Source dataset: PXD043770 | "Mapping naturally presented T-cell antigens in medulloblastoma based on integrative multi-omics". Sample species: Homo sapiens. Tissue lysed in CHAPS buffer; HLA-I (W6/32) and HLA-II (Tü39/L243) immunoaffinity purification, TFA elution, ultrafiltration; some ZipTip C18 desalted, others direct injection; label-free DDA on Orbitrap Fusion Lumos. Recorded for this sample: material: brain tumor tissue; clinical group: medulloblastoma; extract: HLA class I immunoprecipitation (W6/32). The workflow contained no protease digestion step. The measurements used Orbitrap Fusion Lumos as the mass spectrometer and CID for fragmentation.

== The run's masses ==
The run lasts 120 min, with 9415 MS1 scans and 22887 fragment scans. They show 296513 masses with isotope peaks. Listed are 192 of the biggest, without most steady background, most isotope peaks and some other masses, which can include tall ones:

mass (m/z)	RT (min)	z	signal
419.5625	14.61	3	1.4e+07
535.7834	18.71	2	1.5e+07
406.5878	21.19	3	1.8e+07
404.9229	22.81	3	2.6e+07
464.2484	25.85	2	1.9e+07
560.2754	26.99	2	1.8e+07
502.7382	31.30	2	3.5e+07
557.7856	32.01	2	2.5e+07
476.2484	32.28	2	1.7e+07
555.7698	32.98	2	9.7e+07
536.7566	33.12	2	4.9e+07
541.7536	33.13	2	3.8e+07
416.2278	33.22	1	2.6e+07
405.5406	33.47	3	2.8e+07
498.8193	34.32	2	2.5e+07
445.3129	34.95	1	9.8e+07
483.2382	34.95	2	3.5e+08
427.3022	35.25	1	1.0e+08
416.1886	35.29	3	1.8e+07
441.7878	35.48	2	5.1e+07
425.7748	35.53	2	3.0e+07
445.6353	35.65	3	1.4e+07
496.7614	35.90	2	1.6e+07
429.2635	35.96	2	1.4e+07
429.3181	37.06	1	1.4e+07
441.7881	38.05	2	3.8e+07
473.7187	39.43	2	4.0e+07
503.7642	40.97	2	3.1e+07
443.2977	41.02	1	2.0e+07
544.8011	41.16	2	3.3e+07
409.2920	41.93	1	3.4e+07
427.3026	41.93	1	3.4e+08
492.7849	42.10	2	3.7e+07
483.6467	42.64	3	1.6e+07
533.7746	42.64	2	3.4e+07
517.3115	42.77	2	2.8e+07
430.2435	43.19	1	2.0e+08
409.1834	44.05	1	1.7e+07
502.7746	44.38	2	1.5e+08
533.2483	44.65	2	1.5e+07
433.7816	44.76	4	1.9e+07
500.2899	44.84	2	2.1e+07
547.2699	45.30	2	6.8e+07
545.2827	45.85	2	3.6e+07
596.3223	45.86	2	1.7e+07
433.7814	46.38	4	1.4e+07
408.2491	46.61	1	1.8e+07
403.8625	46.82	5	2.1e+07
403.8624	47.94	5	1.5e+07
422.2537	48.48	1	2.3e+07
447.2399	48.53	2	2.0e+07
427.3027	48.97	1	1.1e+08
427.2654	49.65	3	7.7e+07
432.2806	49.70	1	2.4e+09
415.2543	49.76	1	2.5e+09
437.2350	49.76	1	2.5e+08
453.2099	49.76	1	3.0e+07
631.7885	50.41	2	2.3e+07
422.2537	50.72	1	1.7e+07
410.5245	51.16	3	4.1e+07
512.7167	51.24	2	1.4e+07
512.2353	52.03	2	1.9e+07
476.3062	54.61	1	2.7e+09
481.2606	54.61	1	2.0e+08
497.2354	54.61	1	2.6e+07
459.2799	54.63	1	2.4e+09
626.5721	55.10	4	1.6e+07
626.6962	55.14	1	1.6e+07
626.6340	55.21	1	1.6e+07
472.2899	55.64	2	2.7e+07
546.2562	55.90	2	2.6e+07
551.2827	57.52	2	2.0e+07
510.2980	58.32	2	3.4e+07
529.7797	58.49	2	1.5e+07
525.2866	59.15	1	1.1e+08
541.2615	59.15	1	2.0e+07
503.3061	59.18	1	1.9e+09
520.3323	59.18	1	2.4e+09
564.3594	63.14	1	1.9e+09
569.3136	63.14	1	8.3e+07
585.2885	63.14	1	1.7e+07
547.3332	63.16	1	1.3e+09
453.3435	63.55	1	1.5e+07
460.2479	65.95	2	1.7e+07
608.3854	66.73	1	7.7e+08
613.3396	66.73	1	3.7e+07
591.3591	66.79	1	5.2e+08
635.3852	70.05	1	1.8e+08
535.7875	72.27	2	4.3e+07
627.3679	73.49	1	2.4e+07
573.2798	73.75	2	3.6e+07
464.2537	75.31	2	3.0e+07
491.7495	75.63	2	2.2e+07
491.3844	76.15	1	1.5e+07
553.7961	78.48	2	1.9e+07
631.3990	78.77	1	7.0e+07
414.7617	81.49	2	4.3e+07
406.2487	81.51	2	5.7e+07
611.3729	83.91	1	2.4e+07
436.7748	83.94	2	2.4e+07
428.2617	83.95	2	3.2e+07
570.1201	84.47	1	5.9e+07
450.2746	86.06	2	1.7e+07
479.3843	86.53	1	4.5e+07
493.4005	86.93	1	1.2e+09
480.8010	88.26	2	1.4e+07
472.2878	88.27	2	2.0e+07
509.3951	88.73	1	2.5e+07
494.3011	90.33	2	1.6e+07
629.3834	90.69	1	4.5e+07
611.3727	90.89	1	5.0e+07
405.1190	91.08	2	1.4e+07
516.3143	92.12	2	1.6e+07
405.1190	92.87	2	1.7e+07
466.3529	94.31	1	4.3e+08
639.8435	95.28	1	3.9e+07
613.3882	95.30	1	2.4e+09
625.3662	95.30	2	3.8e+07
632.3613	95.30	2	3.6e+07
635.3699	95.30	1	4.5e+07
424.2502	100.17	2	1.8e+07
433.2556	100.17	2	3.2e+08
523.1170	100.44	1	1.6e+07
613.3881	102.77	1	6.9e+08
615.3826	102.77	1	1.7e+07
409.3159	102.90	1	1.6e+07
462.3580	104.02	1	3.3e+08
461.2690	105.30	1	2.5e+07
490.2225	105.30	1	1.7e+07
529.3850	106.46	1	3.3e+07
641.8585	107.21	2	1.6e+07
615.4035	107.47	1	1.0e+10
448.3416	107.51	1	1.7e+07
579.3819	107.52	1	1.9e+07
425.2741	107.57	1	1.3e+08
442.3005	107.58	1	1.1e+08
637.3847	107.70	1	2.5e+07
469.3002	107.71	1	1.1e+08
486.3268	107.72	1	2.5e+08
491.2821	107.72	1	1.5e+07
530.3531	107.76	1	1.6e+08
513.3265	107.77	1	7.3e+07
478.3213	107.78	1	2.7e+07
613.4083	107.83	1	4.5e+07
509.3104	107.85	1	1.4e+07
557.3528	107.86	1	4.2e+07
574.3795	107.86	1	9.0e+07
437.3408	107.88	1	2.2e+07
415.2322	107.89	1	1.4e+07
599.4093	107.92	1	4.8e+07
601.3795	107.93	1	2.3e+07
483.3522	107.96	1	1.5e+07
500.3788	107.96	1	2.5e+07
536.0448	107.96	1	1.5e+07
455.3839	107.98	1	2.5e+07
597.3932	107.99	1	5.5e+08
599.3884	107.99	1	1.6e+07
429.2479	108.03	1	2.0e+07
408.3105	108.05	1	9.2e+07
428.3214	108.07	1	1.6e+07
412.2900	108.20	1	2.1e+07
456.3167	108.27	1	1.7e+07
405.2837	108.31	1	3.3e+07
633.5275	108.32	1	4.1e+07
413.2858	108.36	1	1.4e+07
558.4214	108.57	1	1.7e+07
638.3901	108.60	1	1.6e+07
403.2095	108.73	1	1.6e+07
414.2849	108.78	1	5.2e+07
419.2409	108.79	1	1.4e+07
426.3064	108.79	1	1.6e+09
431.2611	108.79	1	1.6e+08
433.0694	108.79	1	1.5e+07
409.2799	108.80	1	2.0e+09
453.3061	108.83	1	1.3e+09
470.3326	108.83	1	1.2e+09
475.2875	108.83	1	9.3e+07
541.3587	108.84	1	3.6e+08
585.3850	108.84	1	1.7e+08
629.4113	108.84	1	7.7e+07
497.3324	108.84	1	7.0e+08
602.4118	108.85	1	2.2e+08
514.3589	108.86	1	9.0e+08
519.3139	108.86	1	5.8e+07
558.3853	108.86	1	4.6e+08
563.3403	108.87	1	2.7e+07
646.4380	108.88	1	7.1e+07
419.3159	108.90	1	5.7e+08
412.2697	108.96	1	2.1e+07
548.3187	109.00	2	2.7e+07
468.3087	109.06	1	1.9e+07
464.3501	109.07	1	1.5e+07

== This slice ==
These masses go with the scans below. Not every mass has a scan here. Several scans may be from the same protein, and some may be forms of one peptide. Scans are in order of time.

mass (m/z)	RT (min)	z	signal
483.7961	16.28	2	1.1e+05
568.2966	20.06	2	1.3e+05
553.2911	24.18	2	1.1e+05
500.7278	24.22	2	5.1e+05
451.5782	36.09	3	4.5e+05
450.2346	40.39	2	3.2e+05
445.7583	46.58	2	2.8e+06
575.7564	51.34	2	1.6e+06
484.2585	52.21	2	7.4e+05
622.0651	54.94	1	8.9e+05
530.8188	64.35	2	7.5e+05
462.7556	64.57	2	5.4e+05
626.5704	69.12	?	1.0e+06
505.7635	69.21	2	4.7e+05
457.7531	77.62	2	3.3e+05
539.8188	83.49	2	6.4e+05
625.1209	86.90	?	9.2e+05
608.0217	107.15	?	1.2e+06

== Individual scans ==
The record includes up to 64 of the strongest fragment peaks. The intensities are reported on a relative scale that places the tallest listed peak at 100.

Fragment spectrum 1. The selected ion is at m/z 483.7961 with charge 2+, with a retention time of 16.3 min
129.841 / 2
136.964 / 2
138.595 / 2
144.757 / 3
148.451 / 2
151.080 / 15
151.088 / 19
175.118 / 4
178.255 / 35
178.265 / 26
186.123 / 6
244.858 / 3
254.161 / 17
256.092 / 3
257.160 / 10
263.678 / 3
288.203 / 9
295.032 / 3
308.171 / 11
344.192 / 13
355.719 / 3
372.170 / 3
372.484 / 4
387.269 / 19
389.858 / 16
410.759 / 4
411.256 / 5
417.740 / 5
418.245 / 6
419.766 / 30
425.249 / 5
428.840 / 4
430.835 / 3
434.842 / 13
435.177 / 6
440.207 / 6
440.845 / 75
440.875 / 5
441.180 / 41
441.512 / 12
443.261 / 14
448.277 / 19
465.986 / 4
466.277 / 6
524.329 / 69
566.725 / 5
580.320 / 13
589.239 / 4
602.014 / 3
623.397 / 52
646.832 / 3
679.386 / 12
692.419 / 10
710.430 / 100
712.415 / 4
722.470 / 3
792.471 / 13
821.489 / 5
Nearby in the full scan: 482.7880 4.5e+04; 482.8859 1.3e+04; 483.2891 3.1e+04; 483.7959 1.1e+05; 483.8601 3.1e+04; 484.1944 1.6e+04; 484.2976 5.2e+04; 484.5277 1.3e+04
Leading candidate: AGKSVHVLR (0.99)
From: Chloride channel CLIC-like protein 1 (CLCC1, Q96S66)
Peaks accounted for: 175.118 is y1, 186.123 is internal-GK, 257.160 is b3, 288.203 is y2, 344.192 is b4, 355.719 is y6++, 387.269 is y3, 410.759 is y7-H2O++, 411.256 is y7-NH3++, 419.766 is y7++, 425.249 is b5-H2O, 443.261 is b5, 448.277 is y8++, 524.329 is y4, 580.320 is b6, 623.397 is y5, 679.386 is b7, 692.419 is y6-H2O, 710.430 is y6, 792.471 is b8

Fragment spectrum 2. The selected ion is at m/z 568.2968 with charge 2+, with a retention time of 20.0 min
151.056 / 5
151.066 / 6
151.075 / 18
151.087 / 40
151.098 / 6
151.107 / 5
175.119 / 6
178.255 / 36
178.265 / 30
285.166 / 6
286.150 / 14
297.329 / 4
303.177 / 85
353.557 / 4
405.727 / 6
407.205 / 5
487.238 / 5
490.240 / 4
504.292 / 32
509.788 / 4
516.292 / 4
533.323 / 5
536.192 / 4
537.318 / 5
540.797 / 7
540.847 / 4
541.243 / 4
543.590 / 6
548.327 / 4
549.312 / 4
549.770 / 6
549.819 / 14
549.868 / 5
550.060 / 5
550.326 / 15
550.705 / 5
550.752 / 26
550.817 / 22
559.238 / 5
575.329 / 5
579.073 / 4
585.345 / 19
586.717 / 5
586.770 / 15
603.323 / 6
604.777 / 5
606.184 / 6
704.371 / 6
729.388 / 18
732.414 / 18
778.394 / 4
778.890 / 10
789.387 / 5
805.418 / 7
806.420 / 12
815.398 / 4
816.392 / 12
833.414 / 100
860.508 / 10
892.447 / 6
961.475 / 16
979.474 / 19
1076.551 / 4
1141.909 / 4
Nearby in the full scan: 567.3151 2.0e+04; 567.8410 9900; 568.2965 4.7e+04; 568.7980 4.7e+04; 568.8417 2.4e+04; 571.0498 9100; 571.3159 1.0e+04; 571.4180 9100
Leading candidate: RSYPVTEQR (0.99)
From: Cytoskeleton-associated protein 2-like (CKAP2L, Q8IYA6)
Peaks accounted for: 175.119 is y1, 285.166 is y2-H2O, 286.150 is y2-NH3, 303.177 is y2, 407.205 is b3, 490.240 is y8++, 575.329 is a5, 603.323 is b5, 704.371 is b6, 729.388 is y6, 805.418 is a7, 815.398 is b7-H2O, 816.392 is b7-NH3, 833.414 is b7, 892.447 is y7, 961.475 is b8, 979.474 is y8

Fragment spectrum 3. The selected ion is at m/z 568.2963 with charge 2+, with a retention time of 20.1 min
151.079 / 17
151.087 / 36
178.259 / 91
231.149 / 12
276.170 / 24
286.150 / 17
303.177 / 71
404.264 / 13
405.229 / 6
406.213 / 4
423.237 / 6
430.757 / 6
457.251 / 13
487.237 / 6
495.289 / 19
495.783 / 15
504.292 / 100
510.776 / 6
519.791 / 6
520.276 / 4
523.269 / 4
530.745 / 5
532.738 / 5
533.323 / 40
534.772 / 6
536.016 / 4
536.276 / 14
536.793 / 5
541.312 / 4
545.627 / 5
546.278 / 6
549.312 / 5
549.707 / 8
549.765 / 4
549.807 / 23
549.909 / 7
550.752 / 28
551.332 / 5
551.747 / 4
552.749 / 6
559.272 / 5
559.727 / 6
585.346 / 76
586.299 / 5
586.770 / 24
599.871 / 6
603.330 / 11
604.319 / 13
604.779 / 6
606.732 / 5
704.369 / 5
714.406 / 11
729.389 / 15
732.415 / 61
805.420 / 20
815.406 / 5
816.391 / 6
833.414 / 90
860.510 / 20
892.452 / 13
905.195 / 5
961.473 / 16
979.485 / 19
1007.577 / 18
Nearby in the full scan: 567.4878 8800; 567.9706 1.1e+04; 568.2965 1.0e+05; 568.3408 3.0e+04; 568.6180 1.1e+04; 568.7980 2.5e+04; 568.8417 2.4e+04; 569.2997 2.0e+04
Same precursor as scan 2 and at about the same time. Shared peaks include that scan's b5, b6, b7, b8, y2, y6, y7 and y8.
Leading candidate: RSYPVTEQR (0.99)
From: Cytoskeleton-associated protein 2-like (CKAP2L, Q8IYA6)
Peaks accounted for: 286.150 is y2-NH3, 303.177 is y2, 586.299 is b5-NH3, 603.330 is b5, 704.369 is b6, 729.389 is y6, 805.420 is a7, 815.406 is b7-H2O, 816.391 is b7-NH3, 833.414 is b7, 892.452 is y7, 961.473 is b8, 979.485 is y8

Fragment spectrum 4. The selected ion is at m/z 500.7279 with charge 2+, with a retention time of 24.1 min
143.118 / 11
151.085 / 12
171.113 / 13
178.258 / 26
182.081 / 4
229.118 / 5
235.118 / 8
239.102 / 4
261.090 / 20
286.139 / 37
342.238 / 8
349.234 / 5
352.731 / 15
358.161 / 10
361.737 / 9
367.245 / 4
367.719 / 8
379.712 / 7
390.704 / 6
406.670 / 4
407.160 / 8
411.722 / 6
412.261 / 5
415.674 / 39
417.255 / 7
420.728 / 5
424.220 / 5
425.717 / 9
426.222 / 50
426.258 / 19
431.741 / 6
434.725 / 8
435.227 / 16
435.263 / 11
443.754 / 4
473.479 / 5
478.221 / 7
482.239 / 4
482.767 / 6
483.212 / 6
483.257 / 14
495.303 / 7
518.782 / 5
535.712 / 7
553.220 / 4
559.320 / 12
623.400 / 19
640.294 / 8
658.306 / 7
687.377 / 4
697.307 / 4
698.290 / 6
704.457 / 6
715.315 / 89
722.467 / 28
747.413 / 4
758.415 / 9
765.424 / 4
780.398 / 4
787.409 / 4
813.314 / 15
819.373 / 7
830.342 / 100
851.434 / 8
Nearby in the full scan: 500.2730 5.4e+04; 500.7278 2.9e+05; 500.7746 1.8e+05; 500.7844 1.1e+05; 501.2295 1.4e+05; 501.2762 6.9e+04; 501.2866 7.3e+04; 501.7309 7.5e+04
Leading candidate: AVDPQHNGY (0.99)
From: Serine/threonine-protein kinase SIK2 (SIK2, Q9H0K1)
Peaks accounted for: 143.118 is a2, 171.113 is b2, 182.081 is y1, 239.102 is y2, 286.139 is b3, 358.161 is y6++, 406.670 is y7-H2O++, 407.160 is y7-NH3++, 415.674 is y7++, 698.290 is y6-NH3, 715.315 is y6, 813.314 is y7-NH3, 819.373 is b8, 830.342 is y7

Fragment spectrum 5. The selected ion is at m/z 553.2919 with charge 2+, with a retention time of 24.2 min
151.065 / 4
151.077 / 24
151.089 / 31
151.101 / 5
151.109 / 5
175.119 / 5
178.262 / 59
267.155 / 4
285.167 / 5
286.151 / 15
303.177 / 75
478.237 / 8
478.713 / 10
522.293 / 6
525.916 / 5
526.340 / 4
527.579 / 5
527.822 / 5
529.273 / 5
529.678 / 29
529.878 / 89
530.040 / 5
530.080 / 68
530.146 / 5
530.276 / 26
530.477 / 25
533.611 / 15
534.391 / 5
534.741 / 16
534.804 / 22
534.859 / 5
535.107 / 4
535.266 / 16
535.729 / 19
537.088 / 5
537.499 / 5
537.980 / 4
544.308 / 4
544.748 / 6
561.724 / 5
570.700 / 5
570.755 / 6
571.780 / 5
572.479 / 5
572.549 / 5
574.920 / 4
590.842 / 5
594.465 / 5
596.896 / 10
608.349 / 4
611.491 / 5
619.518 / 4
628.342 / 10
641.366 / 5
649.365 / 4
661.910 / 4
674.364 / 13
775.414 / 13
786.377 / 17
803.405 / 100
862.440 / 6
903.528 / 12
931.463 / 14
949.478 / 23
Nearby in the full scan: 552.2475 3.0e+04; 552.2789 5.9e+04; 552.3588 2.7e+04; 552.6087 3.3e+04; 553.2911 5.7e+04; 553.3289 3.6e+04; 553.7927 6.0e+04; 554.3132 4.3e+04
Leading candidate: RSSFPVEQR (0.99)
From: Serine/threonine-protein kinase SIK2 (SIK2, Q9H0K1)
Peaks accounted for: 175.119 is y1, 285.167 is y2-H2O, 286.151 is y2-NH3, 303.177 is y2, 478.237 is b4, 628.342 is y5, 674.364 is b6, 775.414 is y6, 786.377 is b7-NH3, 803.405 is b7, 862.440 is y7, 931.463 is b8, 949.478 is y8

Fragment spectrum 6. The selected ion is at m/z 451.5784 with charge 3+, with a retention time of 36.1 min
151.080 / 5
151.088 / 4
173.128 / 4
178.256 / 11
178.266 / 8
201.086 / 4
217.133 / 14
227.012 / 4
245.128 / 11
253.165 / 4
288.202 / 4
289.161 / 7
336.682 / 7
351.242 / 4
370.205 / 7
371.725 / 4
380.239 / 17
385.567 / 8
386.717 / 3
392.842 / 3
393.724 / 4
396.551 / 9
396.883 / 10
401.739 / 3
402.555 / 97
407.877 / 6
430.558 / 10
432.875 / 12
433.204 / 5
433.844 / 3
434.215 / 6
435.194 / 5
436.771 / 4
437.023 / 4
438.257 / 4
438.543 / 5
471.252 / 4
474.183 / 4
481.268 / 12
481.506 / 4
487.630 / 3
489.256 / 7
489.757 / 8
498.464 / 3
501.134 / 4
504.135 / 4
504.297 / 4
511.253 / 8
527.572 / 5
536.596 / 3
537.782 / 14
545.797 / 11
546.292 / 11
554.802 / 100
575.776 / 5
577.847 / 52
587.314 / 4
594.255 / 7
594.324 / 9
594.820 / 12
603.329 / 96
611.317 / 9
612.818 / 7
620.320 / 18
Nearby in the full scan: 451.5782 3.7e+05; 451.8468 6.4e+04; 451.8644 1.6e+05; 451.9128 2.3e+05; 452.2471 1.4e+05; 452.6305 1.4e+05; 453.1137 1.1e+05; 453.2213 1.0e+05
Leading candidate: FPFSDKEKNKL (0.99)
From: Inositol 1,4,5-trisphosphate-gated calcium channel ITPR1 (ITPR1, Q14643)
Peaks accounted for: 217.133 is a2, 245.128 is b2, 370.205 is y9+++, 371.725 is y6-NH3++, 380.239 is y6++, 402.555 is y10+++, 481.268 is y8++, 545.797 is y9-H2O++, 546.292 is y9-NH3++, 554.802 is y9++, 594.255 is b5, 594.324 is y10-H2O++, 594.820 is y10-NH3++, 603.329 is y10++, 611.317 is b10++

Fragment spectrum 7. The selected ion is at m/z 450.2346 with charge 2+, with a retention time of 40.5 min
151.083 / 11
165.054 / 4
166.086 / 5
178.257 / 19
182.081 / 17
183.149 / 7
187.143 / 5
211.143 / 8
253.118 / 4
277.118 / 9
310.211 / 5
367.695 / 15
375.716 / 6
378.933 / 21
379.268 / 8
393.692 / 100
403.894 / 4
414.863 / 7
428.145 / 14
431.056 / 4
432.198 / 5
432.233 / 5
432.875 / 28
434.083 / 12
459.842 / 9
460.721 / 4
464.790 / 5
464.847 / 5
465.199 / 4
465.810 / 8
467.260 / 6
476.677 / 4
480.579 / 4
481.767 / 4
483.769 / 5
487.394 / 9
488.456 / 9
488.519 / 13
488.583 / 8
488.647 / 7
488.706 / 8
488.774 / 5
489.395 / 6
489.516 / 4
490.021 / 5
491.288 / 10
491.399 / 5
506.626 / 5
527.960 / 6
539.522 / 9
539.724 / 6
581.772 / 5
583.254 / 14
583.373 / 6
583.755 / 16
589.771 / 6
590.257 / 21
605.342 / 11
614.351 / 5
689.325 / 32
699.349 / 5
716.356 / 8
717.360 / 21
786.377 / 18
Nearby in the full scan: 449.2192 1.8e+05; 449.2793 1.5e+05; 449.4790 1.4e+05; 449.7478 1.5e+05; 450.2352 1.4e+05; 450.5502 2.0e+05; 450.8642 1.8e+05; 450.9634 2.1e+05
Leading candidate: IPVGTHEF (0.85)
From: Cytoplasmic FMR1-interacting protein 1 (CYFIP1, Q7L576)
Peaks accounted for: 166.086 is y1, 183.149 is a2, 211.143 is b2, 277.118 is y2-H2O, 310.211 is b3, 367.695 is b7++, 393.692 is y7++, 590.257 is y5, 605.342 is b6, 689.325 is y6, 786.377 is y7

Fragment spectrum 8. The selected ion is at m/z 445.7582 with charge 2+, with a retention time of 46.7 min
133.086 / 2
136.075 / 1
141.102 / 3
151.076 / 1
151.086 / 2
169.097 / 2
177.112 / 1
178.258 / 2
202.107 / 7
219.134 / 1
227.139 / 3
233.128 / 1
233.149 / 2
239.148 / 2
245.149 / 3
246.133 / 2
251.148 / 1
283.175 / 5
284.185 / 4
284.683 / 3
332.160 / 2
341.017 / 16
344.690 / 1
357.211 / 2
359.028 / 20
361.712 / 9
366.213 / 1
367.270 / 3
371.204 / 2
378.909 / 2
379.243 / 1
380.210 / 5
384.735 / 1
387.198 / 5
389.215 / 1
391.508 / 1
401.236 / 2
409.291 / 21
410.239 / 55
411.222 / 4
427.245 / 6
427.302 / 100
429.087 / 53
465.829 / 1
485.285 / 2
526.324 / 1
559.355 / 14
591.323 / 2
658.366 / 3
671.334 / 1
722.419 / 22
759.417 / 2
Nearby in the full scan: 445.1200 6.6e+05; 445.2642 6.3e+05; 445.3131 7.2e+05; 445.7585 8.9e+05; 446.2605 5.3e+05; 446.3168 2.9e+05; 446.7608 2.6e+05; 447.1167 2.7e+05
Leading candidate: APYGRITL (0.99)
From: Cytoplasmic FMR1-interacting protein 1 (CYFIP1, Q7L576) (or a close relative)
Peaks accounted for: 136.075 is imm. Y, 141.102 is a2, 151.086 is b2-H2O, 169.097 is b2, 233.149 is y2, 332.160 is b3, 361.712 is y6++, 371.204 is b7-H2O++, 380.210 is b7++, 401.236 is y7-H2O++, 410.239 is y7++, 559.355 is y5, 658.366 is b6, 722.419 is y6, 759.417 is b7

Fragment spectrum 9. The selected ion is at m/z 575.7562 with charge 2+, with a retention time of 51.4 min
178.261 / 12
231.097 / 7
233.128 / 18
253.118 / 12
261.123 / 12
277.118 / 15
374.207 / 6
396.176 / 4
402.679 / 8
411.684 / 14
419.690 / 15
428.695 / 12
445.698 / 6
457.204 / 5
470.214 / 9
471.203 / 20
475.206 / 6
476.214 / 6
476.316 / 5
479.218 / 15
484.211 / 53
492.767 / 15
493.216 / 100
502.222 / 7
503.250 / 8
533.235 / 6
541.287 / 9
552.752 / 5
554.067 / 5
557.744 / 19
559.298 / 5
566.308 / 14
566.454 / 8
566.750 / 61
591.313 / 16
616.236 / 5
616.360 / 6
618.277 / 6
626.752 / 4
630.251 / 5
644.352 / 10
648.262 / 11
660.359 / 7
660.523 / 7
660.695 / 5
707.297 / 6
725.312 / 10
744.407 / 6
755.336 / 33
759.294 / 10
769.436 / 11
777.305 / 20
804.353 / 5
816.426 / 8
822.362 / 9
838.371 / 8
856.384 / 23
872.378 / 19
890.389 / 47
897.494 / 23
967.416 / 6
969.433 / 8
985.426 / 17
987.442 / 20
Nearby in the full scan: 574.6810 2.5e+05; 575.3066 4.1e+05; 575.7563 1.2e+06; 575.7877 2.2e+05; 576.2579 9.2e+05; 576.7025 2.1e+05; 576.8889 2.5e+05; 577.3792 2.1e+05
Leading candidate: YPLEDHTEF (0.99)
From: MAP kinase-activating death domain protein (MADD, Q8WXG6)
Peaks accounted for: 231.097 is internal-TE, 233.128 is a2, 261.123 is b2, 277.118 is y2-H2O, 374.207 is b3, 396.176 is y3, 419.690 is b7-H2O++, 428.695 is b7++, 445.698 is y7++, 484.211 is b8-H2O++, 493.216 is b8++, 503.250 is b4, 533.235 is y4, 566.750 is p-H2O++, 618.277 is b5, 630.251 is y5-H2O, 648.262 is y5, 755.336 is b6, 759.294 is y6-H2O, 777.305 is y6, 838.371 is b7-H2O, 856.384 is b7, 872.378 is y7-H2O, 890.389 is y7, 967.416 is b8-H2O, 969.433 is y8-H2O, 985.426 is b8, 987.442 is y8

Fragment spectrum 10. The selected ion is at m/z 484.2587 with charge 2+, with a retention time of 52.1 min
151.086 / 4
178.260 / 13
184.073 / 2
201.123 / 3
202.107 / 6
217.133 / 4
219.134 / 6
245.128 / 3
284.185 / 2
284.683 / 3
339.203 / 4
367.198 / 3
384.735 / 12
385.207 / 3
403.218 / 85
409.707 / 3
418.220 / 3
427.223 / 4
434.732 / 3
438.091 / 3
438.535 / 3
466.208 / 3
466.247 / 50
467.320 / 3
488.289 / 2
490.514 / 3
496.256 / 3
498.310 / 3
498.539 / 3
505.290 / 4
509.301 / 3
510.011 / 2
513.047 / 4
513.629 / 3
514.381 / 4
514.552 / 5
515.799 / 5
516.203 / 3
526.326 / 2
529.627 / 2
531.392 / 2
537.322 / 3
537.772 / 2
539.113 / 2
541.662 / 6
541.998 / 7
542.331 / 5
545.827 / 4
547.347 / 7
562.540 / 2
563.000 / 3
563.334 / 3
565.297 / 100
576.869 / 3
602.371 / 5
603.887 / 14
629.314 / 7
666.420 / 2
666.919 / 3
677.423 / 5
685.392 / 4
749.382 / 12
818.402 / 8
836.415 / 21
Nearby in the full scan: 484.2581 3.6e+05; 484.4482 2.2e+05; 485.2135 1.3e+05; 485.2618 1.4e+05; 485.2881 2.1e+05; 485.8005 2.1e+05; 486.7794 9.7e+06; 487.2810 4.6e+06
Leading candidate: LPQPEPSSL (0.95)
From: Caskin-2 (CASKIN2, Q8WXE0)
Peaks accounted for: 201.123 is y2-H2O, 219.134 is y2, 339.203 is b3, 385.207 is y4-H2O, 403.218 is y4, 565.297 is b5, 629.314 is y6, 749.382 is b7, 818.402 is b8-H2O, 836.415 is b8

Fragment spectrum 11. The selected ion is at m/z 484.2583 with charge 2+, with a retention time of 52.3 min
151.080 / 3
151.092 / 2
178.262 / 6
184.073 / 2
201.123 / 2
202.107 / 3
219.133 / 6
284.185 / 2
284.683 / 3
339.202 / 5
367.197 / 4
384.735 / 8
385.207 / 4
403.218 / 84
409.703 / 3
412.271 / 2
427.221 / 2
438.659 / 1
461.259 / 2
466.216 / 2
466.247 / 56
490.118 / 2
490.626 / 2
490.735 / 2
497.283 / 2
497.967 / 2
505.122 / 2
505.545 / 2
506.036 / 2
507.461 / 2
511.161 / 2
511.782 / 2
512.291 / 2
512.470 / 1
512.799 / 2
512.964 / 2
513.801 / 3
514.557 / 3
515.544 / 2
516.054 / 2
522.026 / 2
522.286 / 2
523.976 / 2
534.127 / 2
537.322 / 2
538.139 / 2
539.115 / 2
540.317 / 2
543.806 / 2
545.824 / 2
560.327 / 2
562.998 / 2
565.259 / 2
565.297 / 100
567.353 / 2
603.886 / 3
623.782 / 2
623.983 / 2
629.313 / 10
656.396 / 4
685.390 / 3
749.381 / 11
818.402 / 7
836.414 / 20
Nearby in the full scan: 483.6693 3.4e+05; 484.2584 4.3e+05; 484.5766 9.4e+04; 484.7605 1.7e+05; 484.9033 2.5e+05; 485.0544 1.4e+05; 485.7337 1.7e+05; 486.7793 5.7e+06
Same precursor as scan 10 and at about the same time. The peaks in common include that scan's b3, b5, b7, b8, y2, y4 and y6.
Leading candidate: LPQPEPSSL (0.98)
From: Caskin-2 (CASKIN2, Q8WXE0)
Peaks accounted for: 201.123 is y2-H2O, 219.133 is y2, 339.202 is b3, 385.207 is y4-H2O, 403.218 is y4, 565.297 is b5, 629.313 is y6, 749.381 is b7, 818.402 is b8-H2O, 836.414 is b8

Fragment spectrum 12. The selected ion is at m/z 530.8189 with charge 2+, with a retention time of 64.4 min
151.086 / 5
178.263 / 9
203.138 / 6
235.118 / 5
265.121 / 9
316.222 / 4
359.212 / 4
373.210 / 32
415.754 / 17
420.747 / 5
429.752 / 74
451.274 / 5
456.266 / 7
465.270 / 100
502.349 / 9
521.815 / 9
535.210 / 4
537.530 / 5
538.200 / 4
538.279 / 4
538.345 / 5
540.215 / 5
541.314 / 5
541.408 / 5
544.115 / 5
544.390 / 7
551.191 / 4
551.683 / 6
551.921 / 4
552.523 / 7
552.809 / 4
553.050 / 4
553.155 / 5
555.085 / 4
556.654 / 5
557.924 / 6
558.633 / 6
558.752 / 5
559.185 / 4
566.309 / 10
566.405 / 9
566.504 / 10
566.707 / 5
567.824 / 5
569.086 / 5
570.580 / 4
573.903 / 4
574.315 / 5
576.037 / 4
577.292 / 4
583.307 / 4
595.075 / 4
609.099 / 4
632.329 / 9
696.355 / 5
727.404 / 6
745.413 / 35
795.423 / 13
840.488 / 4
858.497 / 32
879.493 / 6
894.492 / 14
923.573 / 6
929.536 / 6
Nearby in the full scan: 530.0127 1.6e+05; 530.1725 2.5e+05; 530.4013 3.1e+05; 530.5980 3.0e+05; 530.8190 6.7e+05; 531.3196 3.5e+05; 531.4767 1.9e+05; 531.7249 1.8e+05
Leading candidate: HPFHILIAL (0.99)
From: RNA-binding protein RO60 (RO60, P10155)
Peaks accounted for: 203.138 is y2, 235.118 is b2, 316.222 is y3, 373.210 is b6++, 420.747 is b7-H2O++, 429.752 is b7++, 456.266 is b8-H2O++, 465.270 is b8++, 521.815 is p-H2O++, 632.329 is b5, 727.404 is b6-H2O, 745.413 is b6, 840.488 is b7-H2O, 858.497 is b7, 923.573 is y8, 929.536 is b8

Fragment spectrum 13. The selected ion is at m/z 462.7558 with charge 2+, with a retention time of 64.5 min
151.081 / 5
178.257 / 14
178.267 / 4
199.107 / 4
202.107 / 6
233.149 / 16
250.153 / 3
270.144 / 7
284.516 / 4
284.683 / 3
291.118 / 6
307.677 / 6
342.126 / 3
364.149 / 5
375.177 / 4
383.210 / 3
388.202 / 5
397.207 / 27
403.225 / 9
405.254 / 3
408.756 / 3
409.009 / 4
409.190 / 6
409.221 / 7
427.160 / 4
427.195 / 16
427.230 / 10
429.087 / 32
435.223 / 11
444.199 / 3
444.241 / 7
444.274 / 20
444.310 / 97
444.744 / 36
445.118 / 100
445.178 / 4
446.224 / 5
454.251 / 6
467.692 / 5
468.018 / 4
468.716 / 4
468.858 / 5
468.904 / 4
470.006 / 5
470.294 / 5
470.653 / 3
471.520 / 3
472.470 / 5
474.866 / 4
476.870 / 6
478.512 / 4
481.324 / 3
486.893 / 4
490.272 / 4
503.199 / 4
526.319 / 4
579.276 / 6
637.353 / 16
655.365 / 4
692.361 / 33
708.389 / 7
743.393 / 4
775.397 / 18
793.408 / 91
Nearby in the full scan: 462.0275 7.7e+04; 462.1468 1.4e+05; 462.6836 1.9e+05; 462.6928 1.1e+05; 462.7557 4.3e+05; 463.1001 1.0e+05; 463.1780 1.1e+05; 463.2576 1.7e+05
Leading candidate: TPAPPDLTL (0.99)
From: Protein-glucosylgalactosylhydroxylysine glucosidase (PGGHG, Q32M88)
Peaks accounted for: 199.107 is b2, 233.149 is y2, 270.144 is b3, 579.276 is b6, 637.353 is y6-H2O, 655.365 is y6, 692.361 is b7, 708.389 is y7-H2O, 775.397 is b8-H2O, 793.408 is b8

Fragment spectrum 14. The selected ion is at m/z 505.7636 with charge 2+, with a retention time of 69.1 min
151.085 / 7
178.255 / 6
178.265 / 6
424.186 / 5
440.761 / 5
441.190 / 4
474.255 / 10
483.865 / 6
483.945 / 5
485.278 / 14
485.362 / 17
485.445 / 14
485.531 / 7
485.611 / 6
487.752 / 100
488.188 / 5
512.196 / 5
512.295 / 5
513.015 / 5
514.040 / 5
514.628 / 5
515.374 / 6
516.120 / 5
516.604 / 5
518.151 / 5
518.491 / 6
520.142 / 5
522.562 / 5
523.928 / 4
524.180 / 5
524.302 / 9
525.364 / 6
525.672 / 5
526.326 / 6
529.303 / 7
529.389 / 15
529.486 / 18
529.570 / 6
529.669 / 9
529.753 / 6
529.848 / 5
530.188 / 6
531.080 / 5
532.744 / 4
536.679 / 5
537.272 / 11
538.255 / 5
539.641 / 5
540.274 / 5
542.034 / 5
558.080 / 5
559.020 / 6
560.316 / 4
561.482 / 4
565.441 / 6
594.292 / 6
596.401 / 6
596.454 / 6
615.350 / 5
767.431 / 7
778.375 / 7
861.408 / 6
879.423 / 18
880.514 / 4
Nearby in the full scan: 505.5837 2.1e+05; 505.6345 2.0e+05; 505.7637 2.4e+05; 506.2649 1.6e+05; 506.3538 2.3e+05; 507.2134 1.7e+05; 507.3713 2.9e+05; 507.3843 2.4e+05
Leading candidate: YPYLGPSTL (0.90)
From: Vacuolar protein sorting-associated protein 45 (VPS45, Q9NRW7)
Peaks accounted for: 424.186 is b3, 474.255 is y5, 537.272 is b4, 594.292 is b5, 778.375 is b7, 861.408 is b8-H2O, 879.423 is b8

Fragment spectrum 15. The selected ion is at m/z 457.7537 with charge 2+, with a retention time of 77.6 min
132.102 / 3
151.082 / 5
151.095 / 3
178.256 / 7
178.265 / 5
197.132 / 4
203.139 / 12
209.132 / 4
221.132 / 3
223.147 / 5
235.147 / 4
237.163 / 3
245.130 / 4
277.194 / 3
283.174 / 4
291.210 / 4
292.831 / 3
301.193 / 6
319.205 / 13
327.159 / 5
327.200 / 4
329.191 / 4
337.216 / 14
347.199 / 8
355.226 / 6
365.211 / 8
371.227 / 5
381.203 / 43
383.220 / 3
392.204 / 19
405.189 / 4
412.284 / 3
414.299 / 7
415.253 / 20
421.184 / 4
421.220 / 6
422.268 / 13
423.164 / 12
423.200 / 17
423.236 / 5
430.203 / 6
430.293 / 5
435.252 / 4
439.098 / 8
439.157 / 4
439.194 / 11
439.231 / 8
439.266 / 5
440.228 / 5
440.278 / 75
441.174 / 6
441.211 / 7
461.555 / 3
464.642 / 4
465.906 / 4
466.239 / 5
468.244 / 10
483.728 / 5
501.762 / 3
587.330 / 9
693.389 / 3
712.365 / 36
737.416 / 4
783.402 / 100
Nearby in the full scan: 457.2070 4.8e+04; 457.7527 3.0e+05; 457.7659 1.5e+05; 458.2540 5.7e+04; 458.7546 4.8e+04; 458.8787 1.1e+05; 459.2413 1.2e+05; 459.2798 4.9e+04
Leading candidate: LPAADPFAL (0.35)
From: Uncharacterized protein FLJ45252 (Q6ZSR9), if the peptide is right
Peaks accounted for: 132.102 is y1, 203.139 is y2, 468.244 is b5, 712.365 is b7, 783.402 is b8

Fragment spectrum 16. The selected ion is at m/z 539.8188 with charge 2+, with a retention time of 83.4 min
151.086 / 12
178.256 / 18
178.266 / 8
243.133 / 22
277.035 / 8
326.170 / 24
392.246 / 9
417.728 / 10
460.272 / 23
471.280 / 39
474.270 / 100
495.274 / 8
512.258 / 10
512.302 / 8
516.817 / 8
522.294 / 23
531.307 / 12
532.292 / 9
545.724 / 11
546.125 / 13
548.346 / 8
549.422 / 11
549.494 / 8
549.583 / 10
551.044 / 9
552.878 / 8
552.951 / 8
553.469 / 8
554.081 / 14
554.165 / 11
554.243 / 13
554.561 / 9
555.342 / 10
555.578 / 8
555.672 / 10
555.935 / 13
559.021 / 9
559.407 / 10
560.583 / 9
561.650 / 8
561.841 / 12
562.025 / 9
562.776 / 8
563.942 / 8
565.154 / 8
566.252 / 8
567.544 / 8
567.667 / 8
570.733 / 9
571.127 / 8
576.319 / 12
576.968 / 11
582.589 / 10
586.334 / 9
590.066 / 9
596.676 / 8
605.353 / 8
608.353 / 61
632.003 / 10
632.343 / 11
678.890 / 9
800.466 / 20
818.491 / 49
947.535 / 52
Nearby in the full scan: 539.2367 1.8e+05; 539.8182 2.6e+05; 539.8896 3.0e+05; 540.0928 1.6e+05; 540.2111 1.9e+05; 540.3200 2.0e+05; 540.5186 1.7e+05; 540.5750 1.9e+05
Leading candidate: FPLHLPLEL (0.95)
From: MAP kinase-activating death domain protein (MADD, Q8WXG6)
Peaks accounted for: 243.133 is y2-H2O, 471.280 is y4, 474.270 is b8++, 495.274 is b4, 531.307 is p-NH3++, 608.353 is b5, 818.491 is b7, 947.535 is b8

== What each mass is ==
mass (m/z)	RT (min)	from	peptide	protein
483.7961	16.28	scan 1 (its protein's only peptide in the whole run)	AGKSVHVLR	CLCC1 (rests on one peptide)
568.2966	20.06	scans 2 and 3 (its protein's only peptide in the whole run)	RSYPVTEQR	CKAP2L (rests on one peptide)
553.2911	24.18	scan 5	RSSFPVEQR	SIK2
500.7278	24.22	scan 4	AVDPQHNGY	SIK2
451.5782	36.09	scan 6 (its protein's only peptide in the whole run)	FPFSDKEKNKL	ITPR1 (rests on one peptide)
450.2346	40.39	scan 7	IPVGTHEF	CYFIP1
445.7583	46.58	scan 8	APYGRITL	CYFIP1 (or a close relative)
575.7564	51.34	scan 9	YPLEDHTEF	MADD
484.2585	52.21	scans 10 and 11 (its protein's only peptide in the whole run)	LPQPEPSSL	CASKIN2 (rests on one peptide)
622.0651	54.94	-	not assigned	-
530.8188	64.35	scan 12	HPFHILIAL	RO60
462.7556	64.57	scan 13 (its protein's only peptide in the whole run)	TPAPPDLTL	PGGHG (rests on one peptide)
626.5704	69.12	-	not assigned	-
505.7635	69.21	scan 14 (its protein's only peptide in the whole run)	YPYLGPSTL	VPS45 (rests on one peptide)
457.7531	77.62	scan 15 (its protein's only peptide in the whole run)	LPAADPFAL (only a guess)	Uncharacterized protein FLJ45252 (Q6ZSR9), if the peptide is right (rests on one peptide)
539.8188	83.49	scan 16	FPLHLPLEL	MADD
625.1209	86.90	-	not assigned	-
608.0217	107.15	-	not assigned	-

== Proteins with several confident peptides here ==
- Scans 4 and 5: 2 peptides of Serine/threonine-protein kinase SIK2 (SIK2, Q9H0K1). These scans cover residues 341-349 and 914-922 of its 926 residues.
- Scans 7 and 8: 2 peptides of Cytoplasmic FMR1-interacting protein 1 (CYFIP1, Q7L576). These scans cover residues 834-841 and 1140-1147 of its 1253 residues. 1 of the peptides could also come from a close relative.
- Scans 9 and 16: 2 peptides of MAP kinase-activating death domain protein (MADD, Q8WXG6). These scans cover residues 38-46 and 295-303 of its 1647 residues.